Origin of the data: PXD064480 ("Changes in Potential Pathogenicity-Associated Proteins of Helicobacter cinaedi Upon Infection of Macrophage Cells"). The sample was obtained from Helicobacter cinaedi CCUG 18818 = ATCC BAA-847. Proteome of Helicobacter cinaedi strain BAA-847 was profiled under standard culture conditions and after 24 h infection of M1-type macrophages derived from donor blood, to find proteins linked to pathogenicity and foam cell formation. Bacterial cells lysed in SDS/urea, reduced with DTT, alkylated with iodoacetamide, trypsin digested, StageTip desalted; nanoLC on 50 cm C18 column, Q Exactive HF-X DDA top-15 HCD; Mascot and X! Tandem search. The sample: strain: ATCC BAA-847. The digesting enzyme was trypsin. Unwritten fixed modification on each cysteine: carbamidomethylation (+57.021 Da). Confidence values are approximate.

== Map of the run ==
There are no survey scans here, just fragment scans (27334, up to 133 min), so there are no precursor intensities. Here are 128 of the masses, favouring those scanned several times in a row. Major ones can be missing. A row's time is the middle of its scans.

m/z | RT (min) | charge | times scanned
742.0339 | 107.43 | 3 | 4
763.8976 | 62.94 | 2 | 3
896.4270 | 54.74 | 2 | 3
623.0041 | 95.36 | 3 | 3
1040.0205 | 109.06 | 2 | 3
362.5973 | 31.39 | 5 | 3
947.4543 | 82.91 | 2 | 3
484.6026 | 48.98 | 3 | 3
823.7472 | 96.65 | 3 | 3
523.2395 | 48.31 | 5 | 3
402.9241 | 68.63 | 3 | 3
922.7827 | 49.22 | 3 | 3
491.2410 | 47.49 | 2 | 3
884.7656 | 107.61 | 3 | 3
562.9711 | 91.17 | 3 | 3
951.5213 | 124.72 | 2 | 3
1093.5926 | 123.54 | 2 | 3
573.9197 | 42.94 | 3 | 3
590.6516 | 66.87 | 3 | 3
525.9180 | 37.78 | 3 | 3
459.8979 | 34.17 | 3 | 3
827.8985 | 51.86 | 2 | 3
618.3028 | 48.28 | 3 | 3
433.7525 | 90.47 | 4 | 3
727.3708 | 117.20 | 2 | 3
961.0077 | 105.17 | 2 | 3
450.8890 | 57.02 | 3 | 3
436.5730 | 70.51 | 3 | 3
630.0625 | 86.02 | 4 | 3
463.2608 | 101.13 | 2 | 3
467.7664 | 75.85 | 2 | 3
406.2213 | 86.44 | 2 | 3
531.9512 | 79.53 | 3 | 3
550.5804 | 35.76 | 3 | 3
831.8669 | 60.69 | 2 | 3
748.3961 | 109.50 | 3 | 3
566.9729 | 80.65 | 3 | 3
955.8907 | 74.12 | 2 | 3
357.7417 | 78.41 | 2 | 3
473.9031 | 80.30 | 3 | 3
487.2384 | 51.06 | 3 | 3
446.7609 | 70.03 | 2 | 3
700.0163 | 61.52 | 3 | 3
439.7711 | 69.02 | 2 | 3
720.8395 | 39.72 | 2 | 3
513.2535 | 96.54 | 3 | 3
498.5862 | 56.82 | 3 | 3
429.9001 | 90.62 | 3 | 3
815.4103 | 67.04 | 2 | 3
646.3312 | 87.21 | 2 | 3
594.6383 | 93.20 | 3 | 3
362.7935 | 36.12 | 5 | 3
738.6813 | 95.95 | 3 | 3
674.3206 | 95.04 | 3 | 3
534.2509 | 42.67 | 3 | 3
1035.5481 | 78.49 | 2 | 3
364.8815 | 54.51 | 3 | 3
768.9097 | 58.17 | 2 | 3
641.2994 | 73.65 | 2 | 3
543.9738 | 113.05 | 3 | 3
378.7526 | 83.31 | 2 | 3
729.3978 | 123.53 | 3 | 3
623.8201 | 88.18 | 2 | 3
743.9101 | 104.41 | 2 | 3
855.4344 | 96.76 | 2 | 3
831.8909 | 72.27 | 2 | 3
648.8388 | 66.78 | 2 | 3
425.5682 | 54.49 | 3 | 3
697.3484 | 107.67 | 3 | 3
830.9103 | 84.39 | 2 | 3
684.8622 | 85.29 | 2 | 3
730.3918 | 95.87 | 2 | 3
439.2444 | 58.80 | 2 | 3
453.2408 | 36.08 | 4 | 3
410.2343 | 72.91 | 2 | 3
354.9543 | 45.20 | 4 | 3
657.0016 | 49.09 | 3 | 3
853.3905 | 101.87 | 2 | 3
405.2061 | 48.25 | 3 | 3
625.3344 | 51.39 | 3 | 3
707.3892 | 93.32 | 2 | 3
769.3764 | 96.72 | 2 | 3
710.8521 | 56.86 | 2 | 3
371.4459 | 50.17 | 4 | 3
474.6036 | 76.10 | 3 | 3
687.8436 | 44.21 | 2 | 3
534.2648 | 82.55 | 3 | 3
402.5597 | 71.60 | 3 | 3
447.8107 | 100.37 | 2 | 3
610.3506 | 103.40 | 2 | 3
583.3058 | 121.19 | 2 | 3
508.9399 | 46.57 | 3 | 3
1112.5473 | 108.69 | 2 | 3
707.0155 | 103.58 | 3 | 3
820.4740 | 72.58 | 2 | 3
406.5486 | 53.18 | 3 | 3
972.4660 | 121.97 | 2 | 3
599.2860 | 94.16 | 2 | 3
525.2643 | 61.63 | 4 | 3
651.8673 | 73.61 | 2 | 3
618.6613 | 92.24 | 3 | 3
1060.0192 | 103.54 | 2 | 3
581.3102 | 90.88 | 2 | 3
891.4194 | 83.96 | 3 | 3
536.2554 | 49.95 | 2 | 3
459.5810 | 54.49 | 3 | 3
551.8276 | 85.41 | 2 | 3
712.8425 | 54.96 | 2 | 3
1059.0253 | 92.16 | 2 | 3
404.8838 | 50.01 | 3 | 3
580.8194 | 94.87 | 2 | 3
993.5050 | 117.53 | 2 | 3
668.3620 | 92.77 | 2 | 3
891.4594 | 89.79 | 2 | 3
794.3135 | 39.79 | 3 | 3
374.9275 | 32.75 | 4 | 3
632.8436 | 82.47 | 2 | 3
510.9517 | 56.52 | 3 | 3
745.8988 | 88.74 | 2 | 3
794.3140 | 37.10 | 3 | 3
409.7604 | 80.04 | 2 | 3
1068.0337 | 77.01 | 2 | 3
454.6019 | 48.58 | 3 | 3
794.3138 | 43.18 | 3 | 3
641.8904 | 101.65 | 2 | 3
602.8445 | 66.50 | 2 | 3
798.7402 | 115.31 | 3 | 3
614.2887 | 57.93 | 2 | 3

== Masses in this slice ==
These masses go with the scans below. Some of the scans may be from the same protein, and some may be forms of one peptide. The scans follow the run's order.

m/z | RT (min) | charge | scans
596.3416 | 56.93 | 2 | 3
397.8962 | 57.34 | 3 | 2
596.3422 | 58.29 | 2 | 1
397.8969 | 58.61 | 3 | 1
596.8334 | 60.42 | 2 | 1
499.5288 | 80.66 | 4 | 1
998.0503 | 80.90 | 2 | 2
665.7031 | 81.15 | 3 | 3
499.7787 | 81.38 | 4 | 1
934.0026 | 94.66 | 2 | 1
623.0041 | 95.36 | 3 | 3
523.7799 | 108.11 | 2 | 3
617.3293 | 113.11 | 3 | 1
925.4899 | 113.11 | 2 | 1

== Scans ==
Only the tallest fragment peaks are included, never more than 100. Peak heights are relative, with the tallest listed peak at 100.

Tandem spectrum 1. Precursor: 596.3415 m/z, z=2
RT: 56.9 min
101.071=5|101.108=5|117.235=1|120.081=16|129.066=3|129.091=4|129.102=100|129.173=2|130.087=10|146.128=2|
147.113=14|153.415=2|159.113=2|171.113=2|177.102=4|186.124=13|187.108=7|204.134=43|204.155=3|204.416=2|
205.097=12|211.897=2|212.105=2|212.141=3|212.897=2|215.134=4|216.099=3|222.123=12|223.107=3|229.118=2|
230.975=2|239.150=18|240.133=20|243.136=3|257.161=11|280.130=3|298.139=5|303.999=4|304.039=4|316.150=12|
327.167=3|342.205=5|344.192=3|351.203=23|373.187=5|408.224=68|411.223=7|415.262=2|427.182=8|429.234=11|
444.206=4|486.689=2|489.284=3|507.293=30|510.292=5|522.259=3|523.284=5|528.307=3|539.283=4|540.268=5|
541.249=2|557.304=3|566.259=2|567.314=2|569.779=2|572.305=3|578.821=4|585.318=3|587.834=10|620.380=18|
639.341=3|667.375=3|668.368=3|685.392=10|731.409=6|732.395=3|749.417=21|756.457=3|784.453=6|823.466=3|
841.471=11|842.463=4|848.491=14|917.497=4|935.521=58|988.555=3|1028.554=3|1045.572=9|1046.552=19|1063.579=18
Rank 1: KQSVELVGFGK
Certainty: 99%
Runners-up: none in contention
Protein: DNA-binding protein HU (hup, A0AAI8QHU3)
Peak labels:
101.071 immonium Q
101.108 a1
120.081 immonium F
129.102 y1-H2O
130.087 y1-NH3
147.113 y1
177.102 internal GF-CO
186.124 y2-H2O
187.108 y2-NH3
204.134 y2
205.097 internal GF
216.099 internal QS
229.118 internal VE
239.150 b2-H2O
240.133 b2-NH3
243.136 internal EL
257.161 b2
298.139 internal SVE-H2O
316.150 internal SVE
327.167 b3-NH3
342.205 internal VEL
344.192 b3
351.203 y3
408.224 y4
429.234 internal SVEL
507.293 y5
523.284 b10++
572.305 b5
587.834 prec-NH3++
620.380 y6
667.375 b6-H2O
668.368 b6-NH3
685.392 b6
731.409 y7-H2O
732.395 y7-NH3
749.417 y7
784.453 b7
823.466 b8-H2O
841.471 b8
848.491 y8
917.497 y9-H2O
935.521 y9
988.555 b9
1028.554 b10-NH3
1045.572 b10
1046.552 y10-NH3
1063.579 y10

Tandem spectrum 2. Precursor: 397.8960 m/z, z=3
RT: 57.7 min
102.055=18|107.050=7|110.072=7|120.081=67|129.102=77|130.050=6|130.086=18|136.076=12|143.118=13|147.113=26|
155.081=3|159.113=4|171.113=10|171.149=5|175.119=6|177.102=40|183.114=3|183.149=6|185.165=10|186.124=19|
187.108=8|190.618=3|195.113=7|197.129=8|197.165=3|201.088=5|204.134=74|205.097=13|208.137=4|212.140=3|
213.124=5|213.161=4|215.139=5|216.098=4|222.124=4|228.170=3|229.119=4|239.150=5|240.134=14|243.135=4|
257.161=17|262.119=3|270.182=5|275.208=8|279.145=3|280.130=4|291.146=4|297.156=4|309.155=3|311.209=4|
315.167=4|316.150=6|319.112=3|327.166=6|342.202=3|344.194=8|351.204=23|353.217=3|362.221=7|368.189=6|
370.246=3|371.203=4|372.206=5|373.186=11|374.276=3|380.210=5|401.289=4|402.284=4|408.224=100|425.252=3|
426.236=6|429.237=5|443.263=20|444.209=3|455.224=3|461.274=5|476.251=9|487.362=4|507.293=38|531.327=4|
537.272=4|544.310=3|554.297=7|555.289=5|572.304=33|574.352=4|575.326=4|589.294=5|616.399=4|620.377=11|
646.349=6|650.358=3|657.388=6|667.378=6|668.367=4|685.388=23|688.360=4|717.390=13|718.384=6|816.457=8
Same neutral mass as scan 1, in a different charge state. Recurring here: that scan's b5, b6, y1, y2, y3, y4, y5 and y6.
Rank 1: KQSVELVGFGK
Certainty: 99%
Runners-up: none in contention
Protein: DNA-binding protein HU (hup, A0AAI8QHU3)
Peak labels:
102.055 immonium E
120.081 b2-H2O++
129.102 y1-H2O
130.086 y1-NH3
147.113 y1
177.102 internal GF-CO
185.165 internal LV-CO
186.124 y2-H2O
187.108 y2-NH3
204.134 y2
205.097 internal GF
213.161 internal LV
215.139 internal EL-CO
216.098 internal QS
229.119 internal VE
239.150 b2-H2O
240.134 b2-NH3
243.135 internal EL
257.161 b2
262.119 internal GFG
270.182 internal LVG
297.156 internal QSV-H2O
315.167 internal QSV
316.150 internal SVE
327.166 b3-NH3
342.202 internal VEL
344.194 b3
351.204 y3
408.224 y4
425.252 b4-H2O
426.236 b4-NH3
429.237 internal SVEL
443.263 b4
444.209 internal QSVE
507.293 y5
544.310 a5
554.297 b5-H2O
572.304 b5
620.377 y6
667.378 b6-H2O
668.367 b6-NH3
685.388 b6

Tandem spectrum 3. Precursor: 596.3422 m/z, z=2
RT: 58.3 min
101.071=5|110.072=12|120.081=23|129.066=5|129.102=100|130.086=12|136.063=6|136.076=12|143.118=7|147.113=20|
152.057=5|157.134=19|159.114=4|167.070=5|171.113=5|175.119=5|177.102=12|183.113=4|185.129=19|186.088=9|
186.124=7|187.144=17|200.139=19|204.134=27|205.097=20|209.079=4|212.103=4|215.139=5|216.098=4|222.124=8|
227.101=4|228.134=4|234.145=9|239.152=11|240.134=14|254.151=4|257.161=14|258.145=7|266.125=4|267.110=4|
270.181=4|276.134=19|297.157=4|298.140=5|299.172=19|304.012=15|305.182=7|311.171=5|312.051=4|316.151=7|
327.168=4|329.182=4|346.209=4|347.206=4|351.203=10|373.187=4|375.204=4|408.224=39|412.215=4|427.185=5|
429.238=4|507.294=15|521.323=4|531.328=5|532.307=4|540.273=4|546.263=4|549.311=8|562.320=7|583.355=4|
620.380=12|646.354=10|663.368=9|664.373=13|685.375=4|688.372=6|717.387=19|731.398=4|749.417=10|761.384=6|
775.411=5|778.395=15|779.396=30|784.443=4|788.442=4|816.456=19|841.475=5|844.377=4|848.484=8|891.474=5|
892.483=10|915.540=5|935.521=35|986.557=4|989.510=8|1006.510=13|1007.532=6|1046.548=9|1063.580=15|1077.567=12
The same precursor as scan 1. Shared peaks include scan 1's y3, y4, y5, y6, y7, y8, y9 and y10.
Rank 1: KQSVELVGFGK
Certainty: 99%
Runners-up: none in contention
Protein: DNA-binding protein HU (hup, A0AAI8QHU3)
Peak labels:
101.071 immonium Q
120.081 immonium F
129.102 y1-H2O
130.086 y1-NH3
147.113 y1
186.124 y2-H2O
204.134 y2
239.152 b2-H2O
240.134 b2-NH3
254.151 y5++
257.161 b2
270.181 internal LVG
298.140 internal SVE-H2O
316.151 internal SVE
327.168 b3-NH3
351.203 y3
408.224 y4
507.294 y5
620.380 y6
731.398 y7-H2O
749.417 y7
841.475 b8
848.484 y8
935.521 y9
1046.548 y10-NH3
1063.580 y10
Likely co-fragmented peptide: IANIDTGSLASK/2 at m/z 595.33, with b2 185.129, y2 234.145, b3 299.172, y3 305.182, y6 562.320, y7 663.368, y8 778.395, y9 891.474

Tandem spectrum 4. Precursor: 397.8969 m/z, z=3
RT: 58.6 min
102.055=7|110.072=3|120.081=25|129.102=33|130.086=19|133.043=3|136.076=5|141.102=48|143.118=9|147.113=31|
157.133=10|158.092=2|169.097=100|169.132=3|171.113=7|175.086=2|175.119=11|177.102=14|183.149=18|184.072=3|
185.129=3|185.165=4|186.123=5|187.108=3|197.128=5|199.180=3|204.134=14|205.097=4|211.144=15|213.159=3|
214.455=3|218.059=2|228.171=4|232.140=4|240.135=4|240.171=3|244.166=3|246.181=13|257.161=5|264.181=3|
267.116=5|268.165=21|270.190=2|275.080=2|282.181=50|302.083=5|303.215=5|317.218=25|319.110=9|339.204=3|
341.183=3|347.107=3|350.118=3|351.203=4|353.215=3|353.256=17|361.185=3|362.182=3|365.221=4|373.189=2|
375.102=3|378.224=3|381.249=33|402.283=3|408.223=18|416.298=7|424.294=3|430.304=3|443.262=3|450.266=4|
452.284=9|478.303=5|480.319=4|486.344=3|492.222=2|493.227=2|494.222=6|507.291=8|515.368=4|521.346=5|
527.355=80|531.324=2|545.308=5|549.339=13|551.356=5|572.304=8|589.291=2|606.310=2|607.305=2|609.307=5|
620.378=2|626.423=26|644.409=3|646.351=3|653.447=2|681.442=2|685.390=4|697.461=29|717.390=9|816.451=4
The same neutral mass as scan 1, at another charge, but 2 min later. Recurring here: that scan's b5, b6, y1, y2, y3, y4, y5 and y6.
Rank 1: KQSVELVGFGK
Certainty: 99%
Runners-up: none in contention
Protein: DNA-binding protein HU (hup, A0AAI8QHU3)
Peak labels:
102.055 immonium E
120.081 b2-H2O++
129.102 y1-H2O
130.086 y1-NH3
147.113 y1
186.123 y2-H2O
187.108 y2-NH3
204.134 y2
240.135 b2-NH3
257.161 b2
351.203 y3
408.223 y4
443.262 b4
507.291 y5
572.304 b5
620.378 y6
685.390 b6

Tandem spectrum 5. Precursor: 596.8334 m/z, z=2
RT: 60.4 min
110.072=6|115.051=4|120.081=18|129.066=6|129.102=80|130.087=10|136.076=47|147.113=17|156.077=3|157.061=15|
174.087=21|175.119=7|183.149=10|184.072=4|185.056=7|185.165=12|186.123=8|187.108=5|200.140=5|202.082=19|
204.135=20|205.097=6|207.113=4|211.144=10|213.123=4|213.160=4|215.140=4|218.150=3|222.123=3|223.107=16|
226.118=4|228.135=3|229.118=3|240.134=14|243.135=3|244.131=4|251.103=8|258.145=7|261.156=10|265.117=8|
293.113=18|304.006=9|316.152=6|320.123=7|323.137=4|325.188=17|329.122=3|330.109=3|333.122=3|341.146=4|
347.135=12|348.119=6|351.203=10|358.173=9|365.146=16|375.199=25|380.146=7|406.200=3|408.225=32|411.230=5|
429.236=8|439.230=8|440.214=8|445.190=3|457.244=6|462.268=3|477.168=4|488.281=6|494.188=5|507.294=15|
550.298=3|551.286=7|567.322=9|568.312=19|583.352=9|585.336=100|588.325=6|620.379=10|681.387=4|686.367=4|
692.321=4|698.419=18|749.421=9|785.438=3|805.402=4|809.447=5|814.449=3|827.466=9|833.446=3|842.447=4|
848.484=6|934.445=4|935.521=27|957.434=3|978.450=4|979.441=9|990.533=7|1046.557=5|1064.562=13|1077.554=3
Compared with scan 3, this peptide measures about 0.98 Da heavier. Shared peaks include scan 3's y2, y3, y4, y5, y6, y7, y8 and y9. Moved by the same mass: that scan's b2 to 258.145, y10 to 1064.562.
Rank 1: KQ(deam)SVELVGFGK
Certainty: 99%
Runners-up: none in contention
Protein: DNA-binding protein HU (hup, A0AAI8QHU3)
Peak labels:
120.081 immonium F
129.102 y1-H2O
130.087 y1-NH3
147.113 y1
186.123 y2-H2O
187.108 y2-NH3
204.135 y2
240.134 b2-H2O
258.145 b2
316.152 internal Q(deam)SV
351.203 y3
408.225 y4
429.236 internal SVEL
445.190 internal Q(deam)SVE
507.294 y5
588.325 prec-NH3++
620.379 y6
686.367 b6
749.421 y7
785.438 b7
848.484 y8
935.521 y9
1046.557 b10
1064.562 y10

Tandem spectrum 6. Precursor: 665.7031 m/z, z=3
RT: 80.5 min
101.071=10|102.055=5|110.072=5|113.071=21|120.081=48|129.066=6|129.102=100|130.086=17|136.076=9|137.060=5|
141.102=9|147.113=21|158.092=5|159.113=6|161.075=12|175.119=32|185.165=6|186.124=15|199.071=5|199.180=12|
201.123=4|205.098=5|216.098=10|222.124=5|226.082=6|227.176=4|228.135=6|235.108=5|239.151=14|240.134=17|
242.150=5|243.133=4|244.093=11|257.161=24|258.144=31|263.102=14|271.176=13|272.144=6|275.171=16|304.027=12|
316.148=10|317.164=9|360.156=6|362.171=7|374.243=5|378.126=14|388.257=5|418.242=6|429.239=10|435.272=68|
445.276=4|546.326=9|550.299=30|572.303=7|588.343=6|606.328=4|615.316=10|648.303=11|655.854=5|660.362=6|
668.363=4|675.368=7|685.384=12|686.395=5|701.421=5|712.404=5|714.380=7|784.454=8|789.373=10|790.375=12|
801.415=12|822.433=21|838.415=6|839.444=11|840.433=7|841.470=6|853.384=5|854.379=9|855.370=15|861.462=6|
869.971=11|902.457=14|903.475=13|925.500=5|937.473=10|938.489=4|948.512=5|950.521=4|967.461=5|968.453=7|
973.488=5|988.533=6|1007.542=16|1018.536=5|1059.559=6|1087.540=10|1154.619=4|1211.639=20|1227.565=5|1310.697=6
Compared with scan 3, the neutral mass is about 803.42 Da heavier. The peaks in common include that scan's b2, b8 and y1. Shifted by that mass, divided by the ion's charge: scan 3's y2 to 1007.542 (y9 here), y3 to 1154.619 (y10 here), y4 to 1211.639 (y11 here), y5 to 1310.697 (y12 here), y5++ to 655.854 (y12++ here).
Rank 1: KQSVELVGFGKFETAVQK
Certainty: 99%
Runners-up: none in contention
Protein: DNA-binding protein HU (hup, A0AAI8QHU3)
Peak labels:
101.071 immonium Q
102.055 immonium E
120.081 b2-H2O++
129.102 y1-H2O
130.086 y1-NH3
147.113 y1
239.151 b2-H2O
240.134 b2-NH3
257.161 b2
258.144 y2-NH3
275.171 y2
316.148 internal SVE
374.243 y3
445.276 y4
546.326 y5
572.303 b5
606.328 y11++
655.854 y12++
668.363 b6-NH3
675.368 y6
685.384 b6
712.404 y13++
784.454 b7
822.433 y7
841.470 b8
861.462 y16-NH3++
869.971 y16++
925.500 y17-NH3++
950.521 y8
988.533 b9
1007.542 y9
1154.619 y10
1211.639 y11
1310.697 y12

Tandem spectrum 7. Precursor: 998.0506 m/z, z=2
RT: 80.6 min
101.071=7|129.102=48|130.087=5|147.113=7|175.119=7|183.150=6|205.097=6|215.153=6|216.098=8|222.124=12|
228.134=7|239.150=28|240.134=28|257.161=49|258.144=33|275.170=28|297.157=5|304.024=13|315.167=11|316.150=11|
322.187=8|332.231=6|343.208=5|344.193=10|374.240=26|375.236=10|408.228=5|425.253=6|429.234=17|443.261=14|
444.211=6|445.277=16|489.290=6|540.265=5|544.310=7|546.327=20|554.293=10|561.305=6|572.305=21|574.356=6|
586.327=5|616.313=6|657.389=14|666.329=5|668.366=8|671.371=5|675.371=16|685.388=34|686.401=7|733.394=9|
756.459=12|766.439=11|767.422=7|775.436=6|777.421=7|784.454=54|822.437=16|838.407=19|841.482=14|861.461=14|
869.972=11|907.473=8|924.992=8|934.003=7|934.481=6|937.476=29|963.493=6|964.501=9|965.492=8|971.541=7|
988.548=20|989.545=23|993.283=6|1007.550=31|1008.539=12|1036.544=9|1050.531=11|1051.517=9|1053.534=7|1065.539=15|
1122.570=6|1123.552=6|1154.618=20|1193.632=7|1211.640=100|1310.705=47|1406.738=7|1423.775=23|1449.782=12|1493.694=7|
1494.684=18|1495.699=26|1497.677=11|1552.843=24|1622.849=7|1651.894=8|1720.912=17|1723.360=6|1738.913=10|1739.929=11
Same neutral mass as scan 6, at another charge and at about the same time. The peaks in common include that scan's y5, y6, y7, y9, y10, y11, y12 and y16++.
Rank 1: KQSVELVGFGKFETAVQK
Certainty: 99%
Runners-up: none in contention
Protein: DNA-binding protein HU (hup, A0AAI8QHU3)
Peak labels:
101.071 immonium Q
129.102 y1-H2O
130.087 y1-NH3
147.113 y1
205.097 internal GF
216.098 internal QS
228.134 internal VQ
239.150 b2-H2O
240.134 b2-NH3
257.161 b2
258.144 y2-NH3
275.170 y2
297.157 internal QSV-H2O
315.167 internal QSV
316.150 internal SVE
344.193 b3
374.240 y3
425.253 b4-H2O
429.234 internal SVEL
443.261 b4
444.211 internal QSVE
445.277 y4
544.310 a5
546.327 y5
554.293 b5-H2O
572.305 b5
657.389 a6
668.366 b6-NH3
675.371 y6
685.388 b6
756.459 a7
766.439 b7-H2O
767.422 b7-NH3
784.454 b7
822.437 y7
841.482 b8
861.461 y16-NH3++
869.972 y16++
924.992 b17++
934.003 y17++
988.548 b9
989.545 prec-NH3++
1007.550 y9
1154.618 y10
1193.632 y11-H2O
1211.640 y11
1310.705 y12
1423.775 y13
1449.782 b13
1552.843 y14
1651.894 y15
1720.912 b16
1738.913 y16
1739.929 y16 iso1

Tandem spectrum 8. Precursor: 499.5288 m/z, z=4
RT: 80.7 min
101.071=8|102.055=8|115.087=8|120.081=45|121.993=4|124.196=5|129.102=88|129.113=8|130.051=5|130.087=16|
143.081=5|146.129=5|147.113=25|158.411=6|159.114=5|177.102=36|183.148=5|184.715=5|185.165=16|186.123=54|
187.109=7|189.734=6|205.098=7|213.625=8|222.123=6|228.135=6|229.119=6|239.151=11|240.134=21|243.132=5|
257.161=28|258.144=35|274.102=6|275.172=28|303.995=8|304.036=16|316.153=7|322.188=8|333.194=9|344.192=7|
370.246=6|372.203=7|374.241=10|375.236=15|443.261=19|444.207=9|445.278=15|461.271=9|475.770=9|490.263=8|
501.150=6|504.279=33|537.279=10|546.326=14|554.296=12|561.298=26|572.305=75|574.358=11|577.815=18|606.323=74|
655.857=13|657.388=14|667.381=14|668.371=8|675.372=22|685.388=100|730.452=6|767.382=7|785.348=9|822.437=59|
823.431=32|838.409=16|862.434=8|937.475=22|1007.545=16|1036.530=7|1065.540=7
Same neutral mass as scan 7, in a different charge state and at about the same time. The peaks in common include scan 7's y1, y2, y3, y4, y5, y6, y7 and y9.
Rank 1: KQSVELVGFGKFETAVQK
Certainty: 99%
Runners-up: none in contention
Protein: DNA-binding protein HU (hup, A0AAI8QHU3)
Peak labels:
101.071 immonium Q
102.055 immonium E
120.081 b2-H2O++
129.102 y1-H2O
130.087 y1-NH3
147.113 y1
159.114 internal SV-CO
177.102 internal GF-CO
186.123 internal GK
187.109 internal SV
205.098 internal GF
213.625 b4-NH3++
228.135 internal VQ
229.119 internal VE
239.151 b2-H2O
240.134 b2-NH3
243.132 internal EL
257.161 b2
258.144 y2-NH3
275.172 y2
316.153 internal SVE
333.194 internal FGK
344.192 b3
374.241 y3
443.261 b4
444.207 internal QSVE
445.278 y4
475.770 y8++
504.279 y9++
546.326 y5
554.296 b5-H2O
572.305 b5
577.815 y10++
606.323 y11++
655.857 y12++
667.381 b6-H2O
675.372 y6
685.388 b6
822.437 y7
1007.545 y9

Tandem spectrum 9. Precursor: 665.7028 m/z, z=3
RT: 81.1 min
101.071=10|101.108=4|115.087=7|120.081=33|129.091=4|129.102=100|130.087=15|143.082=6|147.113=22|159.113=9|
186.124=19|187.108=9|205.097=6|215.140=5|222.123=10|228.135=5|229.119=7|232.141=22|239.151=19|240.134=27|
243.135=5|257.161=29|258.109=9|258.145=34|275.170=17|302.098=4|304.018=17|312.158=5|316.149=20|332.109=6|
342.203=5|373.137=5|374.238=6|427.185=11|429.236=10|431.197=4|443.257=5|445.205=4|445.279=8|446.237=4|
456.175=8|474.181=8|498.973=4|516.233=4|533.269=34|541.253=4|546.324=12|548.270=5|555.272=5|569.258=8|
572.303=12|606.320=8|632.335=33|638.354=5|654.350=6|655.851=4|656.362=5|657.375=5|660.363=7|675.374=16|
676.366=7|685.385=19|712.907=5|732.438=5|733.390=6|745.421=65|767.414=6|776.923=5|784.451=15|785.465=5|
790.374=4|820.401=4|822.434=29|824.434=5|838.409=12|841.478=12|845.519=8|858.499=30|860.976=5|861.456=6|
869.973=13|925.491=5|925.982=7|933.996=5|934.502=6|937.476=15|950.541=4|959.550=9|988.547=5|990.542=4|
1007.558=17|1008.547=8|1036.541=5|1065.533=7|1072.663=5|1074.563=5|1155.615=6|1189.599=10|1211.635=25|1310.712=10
Same neutral mass as scan 7, in a different charge state. Recurring here: scan 7's y5, y6, y7, y9, y11, y12, y16++ and y17++.
Rank 1: KQSVELVGFGKFETAVQK
Certainty: 99%
Runners-up: none in contention
Protein: DNA-binding protein HU (hup, A0AAI8QHU3)
Peak labels:
101.071 immonium Q
101.108 a1
120.081 b2-H2O++
129.102 y1-H2O
130.087 y1-NH3
147.113 y1
239.151 b2-H2O
240.134 b2-NH3
257.161 b2
258.145 y2-NH3
275.170 y2
316.149 internal SVE
342.203 internal VEL
374.238 y3
429.236 internal SVEL
443.257 b4
445.279 y4
546.324 y5
555.272 b5-NH3
572.303 b5
606.320 y11++
655.851 y12++
675.374 y6
685.385 b6
767.414 b14-NH3++
776.923 y14++
784.451 b7
822.434 y7
841.478 b8
860.976 b16++
861.456 y16-NH3++
869.973 y16++
925.491 y17-NH3++
933.996 y17++
934.502 y17++ iso1
950.541 y8
988.547 b9
990.542 y9-NH3
1007.558 y9
1211.635 y11
1310.712 y12

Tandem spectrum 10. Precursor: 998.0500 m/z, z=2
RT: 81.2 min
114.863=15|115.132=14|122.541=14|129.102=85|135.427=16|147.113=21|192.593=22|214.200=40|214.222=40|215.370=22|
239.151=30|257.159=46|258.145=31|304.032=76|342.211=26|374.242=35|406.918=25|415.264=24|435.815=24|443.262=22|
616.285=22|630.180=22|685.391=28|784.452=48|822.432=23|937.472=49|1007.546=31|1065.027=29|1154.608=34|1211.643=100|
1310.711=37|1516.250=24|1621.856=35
Same neutral mass as scan 8, in a different charge state. Recurring here: scan 8's b2, b4, b6, y1, y3, y7 and y9.
Rank 1: KQSVELVGFGKFETAVQK
Certainty: 99%
Runners-up: none in contention
Protein: DNA-binding protein HU (hup, A0AAI8QHU3)
Peak labels:
129.102 y1-H2O
147.113 y1
239.151 b2-H2O
257.159 b2
258.145 y2-NH3
374.242 y3
415.264 a4
443.262 b4
685.391 b6
784.452 b7
822.432 y7
1007.546 y9
1154.608 y10
1211.643 y11
1310.711 y12
1621.856 b15

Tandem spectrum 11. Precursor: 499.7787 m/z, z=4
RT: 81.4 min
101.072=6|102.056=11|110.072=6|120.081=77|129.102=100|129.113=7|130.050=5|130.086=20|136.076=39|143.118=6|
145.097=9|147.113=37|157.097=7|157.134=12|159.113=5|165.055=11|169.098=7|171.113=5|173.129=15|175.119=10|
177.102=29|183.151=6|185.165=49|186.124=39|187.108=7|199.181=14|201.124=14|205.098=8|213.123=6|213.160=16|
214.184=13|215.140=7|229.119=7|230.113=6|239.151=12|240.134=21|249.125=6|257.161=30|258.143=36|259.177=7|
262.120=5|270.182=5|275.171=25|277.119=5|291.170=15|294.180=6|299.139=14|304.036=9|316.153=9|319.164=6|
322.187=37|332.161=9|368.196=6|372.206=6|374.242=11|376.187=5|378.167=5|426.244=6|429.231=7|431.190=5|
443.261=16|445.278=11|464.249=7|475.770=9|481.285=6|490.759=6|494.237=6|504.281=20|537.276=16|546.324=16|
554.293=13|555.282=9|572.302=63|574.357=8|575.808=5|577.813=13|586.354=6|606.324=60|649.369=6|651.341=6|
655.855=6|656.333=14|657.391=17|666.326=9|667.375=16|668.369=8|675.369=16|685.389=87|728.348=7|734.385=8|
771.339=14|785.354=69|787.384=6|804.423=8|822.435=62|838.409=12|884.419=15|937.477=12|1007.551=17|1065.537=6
Rank 1: KQSVELVGFGKFETAVQK via the M+1 peak
Certainty: 99%
Runners-up: none in contention
Protein: DNA-binding protein HU (hup, A0AAI8QHU3)
Peak labels:
101.072 immonium Q
102.056 immonium E
120.081 b2-H2O++
129.102 y1-H2O
130.086 y1-NH3
143.118 internal AV-CO
147.113 y1
157.097 internal VG
159.113 internal SV-CO
169.098 internal SV-H2O
171.113 internal AV
177.102 internal GF-CO
185.165 internal LV-CO
186.124 internal GK
187.108 internal SV
201.124 internal VE-CO
205.098 internal GF
213.160 internal LV
229.119 internal VE
239.151 b2-H2O
240.134 b2-NH3
249.125 internal FE-CO
257.161 b2
258.143 y2-NH3
262.120 internal GFG
270.182 internal LVG
275.171 y2
277.119 internal FE
316.153 internal SVE
374.242 y3
378.167 internal FET
429.231 internal SVEL
443.261 b4
445.278 y4
475.770 y8++
504.281 y9++
546.324 y5
554.293 b5-H2O
555.282 b5-NH3
572.302 b5
577.813 y10++
606.324 y11++
655.855 y12++
657.391 a6
667.375 b6-H2O
675.369 y6
685.389 b6
804.423 y7-H2O
822.435 y7
1007.551 y9

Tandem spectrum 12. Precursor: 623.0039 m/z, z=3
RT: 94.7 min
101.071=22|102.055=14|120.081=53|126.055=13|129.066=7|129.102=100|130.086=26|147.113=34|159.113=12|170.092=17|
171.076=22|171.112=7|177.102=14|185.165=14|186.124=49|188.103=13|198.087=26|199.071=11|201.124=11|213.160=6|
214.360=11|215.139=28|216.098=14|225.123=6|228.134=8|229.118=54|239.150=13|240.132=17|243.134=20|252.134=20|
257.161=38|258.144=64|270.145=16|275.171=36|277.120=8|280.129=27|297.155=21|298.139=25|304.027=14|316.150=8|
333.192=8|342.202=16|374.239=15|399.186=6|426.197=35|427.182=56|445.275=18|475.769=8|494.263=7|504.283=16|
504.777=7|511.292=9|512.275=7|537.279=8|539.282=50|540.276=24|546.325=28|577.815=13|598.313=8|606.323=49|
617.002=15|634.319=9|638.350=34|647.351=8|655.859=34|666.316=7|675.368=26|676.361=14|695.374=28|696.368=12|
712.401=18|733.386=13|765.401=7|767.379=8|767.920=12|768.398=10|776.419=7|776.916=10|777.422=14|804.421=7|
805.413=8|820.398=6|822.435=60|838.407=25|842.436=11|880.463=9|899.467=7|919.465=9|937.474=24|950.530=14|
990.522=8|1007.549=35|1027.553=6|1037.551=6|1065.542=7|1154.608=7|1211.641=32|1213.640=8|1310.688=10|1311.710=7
Compared with scan 10, this peptide measures about 128.10 Da lighter. Recurring here: that scan's y1, y3, y7, y9, y10 and y11.
Rank 1: QSVELVGFGKFETAVQK
Certainty: 99%
Runners-up: none in contention
Protein: DNA-binding protein HU (hup, A0AAI8QHU3)
Peak labels:
101.071 a1
102.055 immonium E
120.081 immonium F
129.102 y1-H2O
130.086 y1-NH3
147.113 y1
171.112 internal AV
185.165 internal LV-CO
186.124 internal GK
188.103 a2
198.087 b2-H2O
199.071 b2-NH3
201.124 internal VE-CO
213.160 internal LV
215.139 internal EL-CO
216.098 b2
225.123 internal EL-H2O
228.134 internal VQ
229.118 internal VE
243.134 internal EL
257.161 y2-H2O
258.144 y2-NH3
275.171 y2
277.120 internal FE
297.155 b3-H2O
298.139 b3-NH3
316.150 internal SVE
333.192 internal FGK
342.202 internal VEL
374.239 y3
426.197 b4-H2O
427.182 b4-NH3
445.275 y4
475.769 y8++
504.283 y9++
539.282 b5-H2O
546.325 y5
577.815 y10++
606.323 y11++
617.002 prec-H2O+++
638.350 b6-H2O
647.351 y12-NH3++
655.859 y12++
675.368 y6
695.374 b7-H2O
712.401 y13++
767.920 y14-H2O++
776.916 y14++
777.422 y14++ iso1
804.421 y7-H2O
805.413 y7-NH3
822.435 y7
842.436 b8-H2O
899.467 b9-H2O
950.530 y8
990.522 y9-NH3
1007.549 y9
1027.553 b10-H2O
1154.608 y10
1211.641 y11

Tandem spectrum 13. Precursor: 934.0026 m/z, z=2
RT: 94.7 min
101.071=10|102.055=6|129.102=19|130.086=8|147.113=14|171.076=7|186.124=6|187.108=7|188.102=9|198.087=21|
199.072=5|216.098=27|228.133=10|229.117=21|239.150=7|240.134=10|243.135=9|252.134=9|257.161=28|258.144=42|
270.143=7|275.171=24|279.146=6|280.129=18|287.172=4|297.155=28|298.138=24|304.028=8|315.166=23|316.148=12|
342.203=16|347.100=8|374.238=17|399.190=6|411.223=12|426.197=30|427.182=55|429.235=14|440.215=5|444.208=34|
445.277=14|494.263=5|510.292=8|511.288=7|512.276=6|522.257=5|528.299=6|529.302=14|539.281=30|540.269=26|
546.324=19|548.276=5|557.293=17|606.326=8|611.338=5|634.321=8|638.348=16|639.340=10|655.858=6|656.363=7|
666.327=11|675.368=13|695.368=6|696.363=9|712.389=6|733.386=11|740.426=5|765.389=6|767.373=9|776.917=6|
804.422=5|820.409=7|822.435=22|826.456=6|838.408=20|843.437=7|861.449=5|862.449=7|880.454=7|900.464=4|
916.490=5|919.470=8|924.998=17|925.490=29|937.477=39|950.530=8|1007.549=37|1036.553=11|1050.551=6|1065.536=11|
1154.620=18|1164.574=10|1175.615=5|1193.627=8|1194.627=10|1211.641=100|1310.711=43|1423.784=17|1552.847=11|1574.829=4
Same neutral mass as scan 12, in a different charge state and at about the same time. Shared peaks include scan 12's y7, y8, y9, y10, y11, y11++, y12++ and y14++.
Rank 1: QSVELVGFGKFETAVQK
Certainty: 99%
Runners-up: none in contention
Protein: DNA-binding protein HU (hup, A0AAI8QHU3)
Peak labels:
101.071 a1
102.055 immonium E
129.102 y1-H2O
130.086 y1-NH3
147.113 y1
186.124 internal GK
187.108 internal SV
188.102 a2
198.087 b2-H2O
199.072 b2-NH3
216.098 b2
228.133 internal VQ
229.117 internal VE
243.135 internal EL
257.161 y2-H2O
258.144 y2-NH3
275.171 y2
287.172 a3
297.155 b3-H2O
298.138 b3-NH3
315.166 b3
316.148 internal SVE
342.203 internal VEL
374.238 y3
426.197 b4-H2O
427.182 b4-NH3
429.235 internal SVEL
444.208 b4
445.277 y4
529.302 y5-NH3
539.281 b5-H2O
540.269 b5-NH3
546.324 y5
557.293 b5
606.326 y11++
638.348 b6-H2O
639.340 b6-NH3
655.858 y12++
656.363 b6
675.368 y6
695.368 b7-H2O
696.363 b7-NH3
776.917 y14++
804.422 y7-H2O
822.435 y7
826.456 y15++
924.998 prec-H2O++
925.490 prec-NH3++
950.530 y8
1007.549 y9
1154.620 y10
1175.615 b11-NH3
1193.627 y11-H2O
1194.627 y11-H2O iso1
1211.641 y11
1310.711 y12
1423.784 y13
1552.847 y14
1574.829 b15-H2O

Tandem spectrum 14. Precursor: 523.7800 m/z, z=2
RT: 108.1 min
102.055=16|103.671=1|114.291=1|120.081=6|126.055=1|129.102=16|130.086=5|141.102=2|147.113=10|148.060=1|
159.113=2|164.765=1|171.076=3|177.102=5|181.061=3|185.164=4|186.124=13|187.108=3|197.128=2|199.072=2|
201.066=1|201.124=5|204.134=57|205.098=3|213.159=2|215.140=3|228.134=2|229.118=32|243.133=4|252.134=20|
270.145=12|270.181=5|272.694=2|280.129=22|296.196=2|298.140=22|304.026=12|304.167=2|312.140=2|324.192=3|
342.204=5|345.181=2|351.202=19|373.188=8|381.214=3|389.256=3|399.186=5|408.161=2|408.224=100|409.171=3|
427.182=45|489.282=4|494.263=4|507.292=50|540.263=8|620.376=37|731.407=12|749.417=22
Relative to scan 2, the neutral mass is about 145.12 Da lighter. The peaks in common include scan 2's y1, y2, y3, y4, y5 and y6. Shifted by that mass: scan 2's b3 to 199.072 (b2 here), b4 to 298.140 (b3 here), b5 to 427.182 (b4 here), b6 to 540.263 (b5 here).
Rank 1: (pyro)-QSVELVGFGK
Certainty: 99%
Runners-up: none in contention
Protein: DNA-binding protein HU (hup, A0AAI8QHU3)
Peak labels:
102.055 immonium E
120.081 immonium F
129.102 y1-H2O
130.086 y1-NH3
147.113 y1
171.076 a2
177.102 internal GF-CO
181.061 b2-H2O
185.164 internal LV-CO
186.124 y2-H2O
187.108 y2-NH3
199.072 b2
201.124 internal VE-CO
204.134 y2
205.098 internal GF
213.159 internal LV
215.140 internal EL-CO
229.118 internal VE
243.133 internal EL
270.145 a3
270.181 internal LVG
280.129 b3-H2O
298.140 b3
304.167 internal VGF
324.192 internal VEL-H2O
342.204 internal VEL
351.202 y3
399.186 a4
408.224 y4
409.171 b4-H2O
427.182 b4
507.292 y5
540.263 b5
620.376 y6
731.407 y7-H2O
749.417 y7

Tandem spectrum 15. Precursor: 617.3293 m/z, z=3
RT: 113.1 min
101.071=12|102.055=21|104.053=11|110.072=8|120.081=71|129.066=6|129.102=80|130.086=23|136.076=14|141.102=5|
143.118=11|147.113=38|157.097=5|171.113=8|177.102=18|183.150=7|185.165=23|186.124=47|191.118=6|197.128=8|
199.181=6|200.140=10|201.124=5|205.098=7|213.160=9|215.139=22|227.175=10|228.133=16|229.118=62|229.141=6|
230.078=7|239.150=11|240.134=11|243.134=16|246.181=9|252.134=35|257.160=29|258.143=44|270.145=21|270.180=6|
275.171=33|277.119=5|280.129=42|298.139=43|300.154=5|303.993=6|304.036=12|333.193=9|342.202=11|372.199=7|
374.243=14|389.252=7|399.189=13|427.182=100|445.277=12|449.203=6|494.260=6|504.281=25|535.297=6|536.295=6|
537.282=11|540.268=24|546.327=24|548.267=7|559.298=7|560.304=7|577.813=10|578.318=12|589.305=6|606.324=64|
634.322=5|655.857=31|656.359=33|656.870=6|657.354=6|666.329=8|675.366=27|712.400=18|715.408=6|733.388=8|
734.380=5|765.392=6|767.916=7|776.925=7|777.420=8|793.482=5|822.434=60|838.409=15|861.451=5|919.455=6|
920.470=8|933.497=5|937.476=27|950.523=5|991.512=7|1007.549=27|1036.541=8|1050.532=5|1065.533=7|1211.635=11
Relative to scan 12, the neutral mass is about 17.02 Da lighter. Recurring here: scan 12's y9, y9++, y10++, y11, y11++, y12++, y13++ and y14++.
Rank 1: (pyro)-QSVELVGFGKFETAVQK
Certainty: 99%
Runners-up: none in contention
Protein: DNA-binding protein HU (hup, A0AAI8QHU3)
Peak labels:
101.071 immonium Q
102.055 immonium E
120.081 immonium F
129.102 y1-H2O
130.086 y1-NH3
143.118 internal AV-CO
147.113 y1
157.097 internal VG
171.113 internal AV
177.102 internal GF-CO
185.165 internal LV-CO
186.124 internal GK
200.140 internal VQ-CO
201.124 internal VE-CO
205.098 internal GF
213.160 internal LV
215.139 internal EL-CO
228.133 internal VQ
229.118 internal VE
243.134 internal EL
257.160 y2-H2O
258.143 y2-NH3
270.145 a3
270.180 internal LVG
275.171 y2
277.119 internal FE
280.129 b3-H2O
298.139 b3
333.193 internal FGK
342.202 internal VEL
374.243 y3
399.189 a4
427.182 b4
445.277 y4
449.203 internal FETA
504.281 y9++
540.268 b5
546.327 y5
577.813 y10++
578.318 y10++ iso1
606.324 y11++
655.857 y12++
656.359 y12++ iso1
657.354 y6-H2O
675.366 y6
712.400 y13++
767.916 y14-H2O++
776.925 y14++
777.420 y14++ iso1
822.434 y7
861.451 y16-NH3++
933.497 y8-NH3
950.523 y8
1007.549 y9
1211.635 y11

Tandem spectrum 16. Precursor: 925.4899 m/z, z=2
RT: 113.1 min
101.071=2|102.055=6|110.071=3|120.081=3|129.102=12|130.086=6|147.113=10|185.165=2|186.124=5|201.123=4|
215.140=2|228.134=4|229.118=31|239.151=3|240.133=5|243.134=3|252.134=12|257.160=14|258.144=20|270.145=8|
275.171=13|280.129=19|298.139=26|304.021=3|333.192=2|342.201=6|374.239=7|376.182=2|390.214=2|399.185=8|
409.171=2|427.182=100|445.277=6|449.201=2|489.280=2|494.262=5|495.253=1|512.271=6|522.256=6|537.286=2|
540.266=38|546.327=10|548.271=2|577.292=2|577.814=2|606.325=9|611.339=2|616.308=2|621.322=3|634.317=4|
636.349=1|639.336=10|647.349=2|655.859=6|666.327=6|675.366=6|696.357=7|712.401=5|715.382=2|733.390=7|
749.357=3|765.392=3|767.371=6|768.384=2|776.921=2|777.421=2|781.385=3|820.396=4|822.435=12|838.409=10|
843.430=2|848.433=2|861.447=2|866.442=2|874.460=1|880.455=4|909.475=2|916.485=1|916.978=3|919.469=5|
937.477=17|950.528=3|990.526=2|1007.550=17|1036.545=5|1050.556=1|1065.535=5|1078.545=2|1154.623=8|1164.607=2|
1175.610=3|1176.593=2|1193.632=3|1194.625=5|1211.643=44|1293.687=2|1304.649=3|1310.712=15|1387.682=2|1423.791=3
Same neutral mass as scan 15, in a different charge state and at about the same time. The peaks in common include that scan's y8, y9, y10++, y11, y11++, y12++, y13++ and y14++.
Rank 1: (pyro)-QSVELVGFGKFETAVQK
Certainty: 99%
Runners-up: none in contention
Protein: DNA-binding protein HU (hup, A0AAI8QHU3)
Peak labels:
101.071 immonium Q
102.055 immonium E
120.081 immonium F
129.102 y1-H2O
130.086 y1-NH3
147.113 y1
186.124 internal GK
201.123 internal VE-CO
215.140 internal EL-CO
228.134 internal VQ
229.118 internal VE
243.134 internal EL
257.160 y2-H2O
258.144 y2-NH3
270.145 a3
275.171 y2
280.129 b3-H2O
298.139 b3
333.192 internal FGK
342.201 internal VEL
374.239 y3
390.214 internal GFGK
399.185 a4
409.171 b4-H2O
427.182 b4
445.277 y4
449.201 internal FETA
512.271 a5
522.256 b5-H2O
540.266 b5
546.327 y5
577.814 y10++
606.325 y11++
611.339 a6
621.322 b6-H2O
639.336 b6
647.349 y12-NH3++
655.859 y12++
675.366 y6
696.357 b7
712.401 y13++
776.921 y14++
777.421 y14++ iso1
822.435 y7
843.430 b8
916.485 prec-H2O++
916.978 prec-NH3++
950.528 y8
990.526 y9-NH3
1007.550 y9
1154.623 y10
1175.610 b11
1193.632 y11-H2O
1194.625 y11-NH3
1211.643 y11
1293.687 y12-NH3
1304.649 b12
1310.712 y12
1387.682 b13-H2O
1423.791 y13

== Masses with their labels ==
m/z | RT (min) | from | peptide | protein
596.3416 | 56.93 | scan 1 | KQSVELVGFGK | hup
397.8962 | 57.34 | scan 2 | KQSVELVGFGK | hup
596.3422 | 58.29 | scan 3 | KQSVELVGFGK | hup
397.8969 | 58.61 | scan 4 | KQSVELVGFGK | hup
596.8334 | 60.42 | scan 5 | KQ(deam)SVELVGFGK | hup
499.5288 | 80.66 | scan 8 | KQSVELVGFGKFETAVQK | hup
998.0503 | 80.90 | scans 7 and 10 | KQSVELVGFGKFETAVQK | hup
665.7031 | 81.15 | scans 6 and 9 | KQSVELVGFGKFETAVQK | hup
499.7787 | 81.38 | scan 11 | KQSVELVGFGKFETAVQK via the M+1 peak | hup
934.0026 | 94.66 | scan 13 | QSVELVGFGKFETAVQK | hup
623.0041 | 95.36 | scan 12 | QSVELVGFGKFETAVQK | hup
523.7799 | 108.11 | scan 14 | (pyro)-QSVELVGFGK | hup
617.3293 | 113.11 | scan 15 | (pyro)-QSVELVGFGKFETAVQK | hup
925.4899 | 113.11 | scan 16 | (pyro)-QSVELVGFGKFETAVQK | hup

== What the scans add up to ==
- Scans 1, 2, 3, 4, 5, 6, 7, 8, 9, 10, 11, 12, 13, 14, 15 and 16: 4 peptides of DNA-binding protein HU (hup, A0AAI8QHU3). These scans cover residues 40-57 of its 95 residues.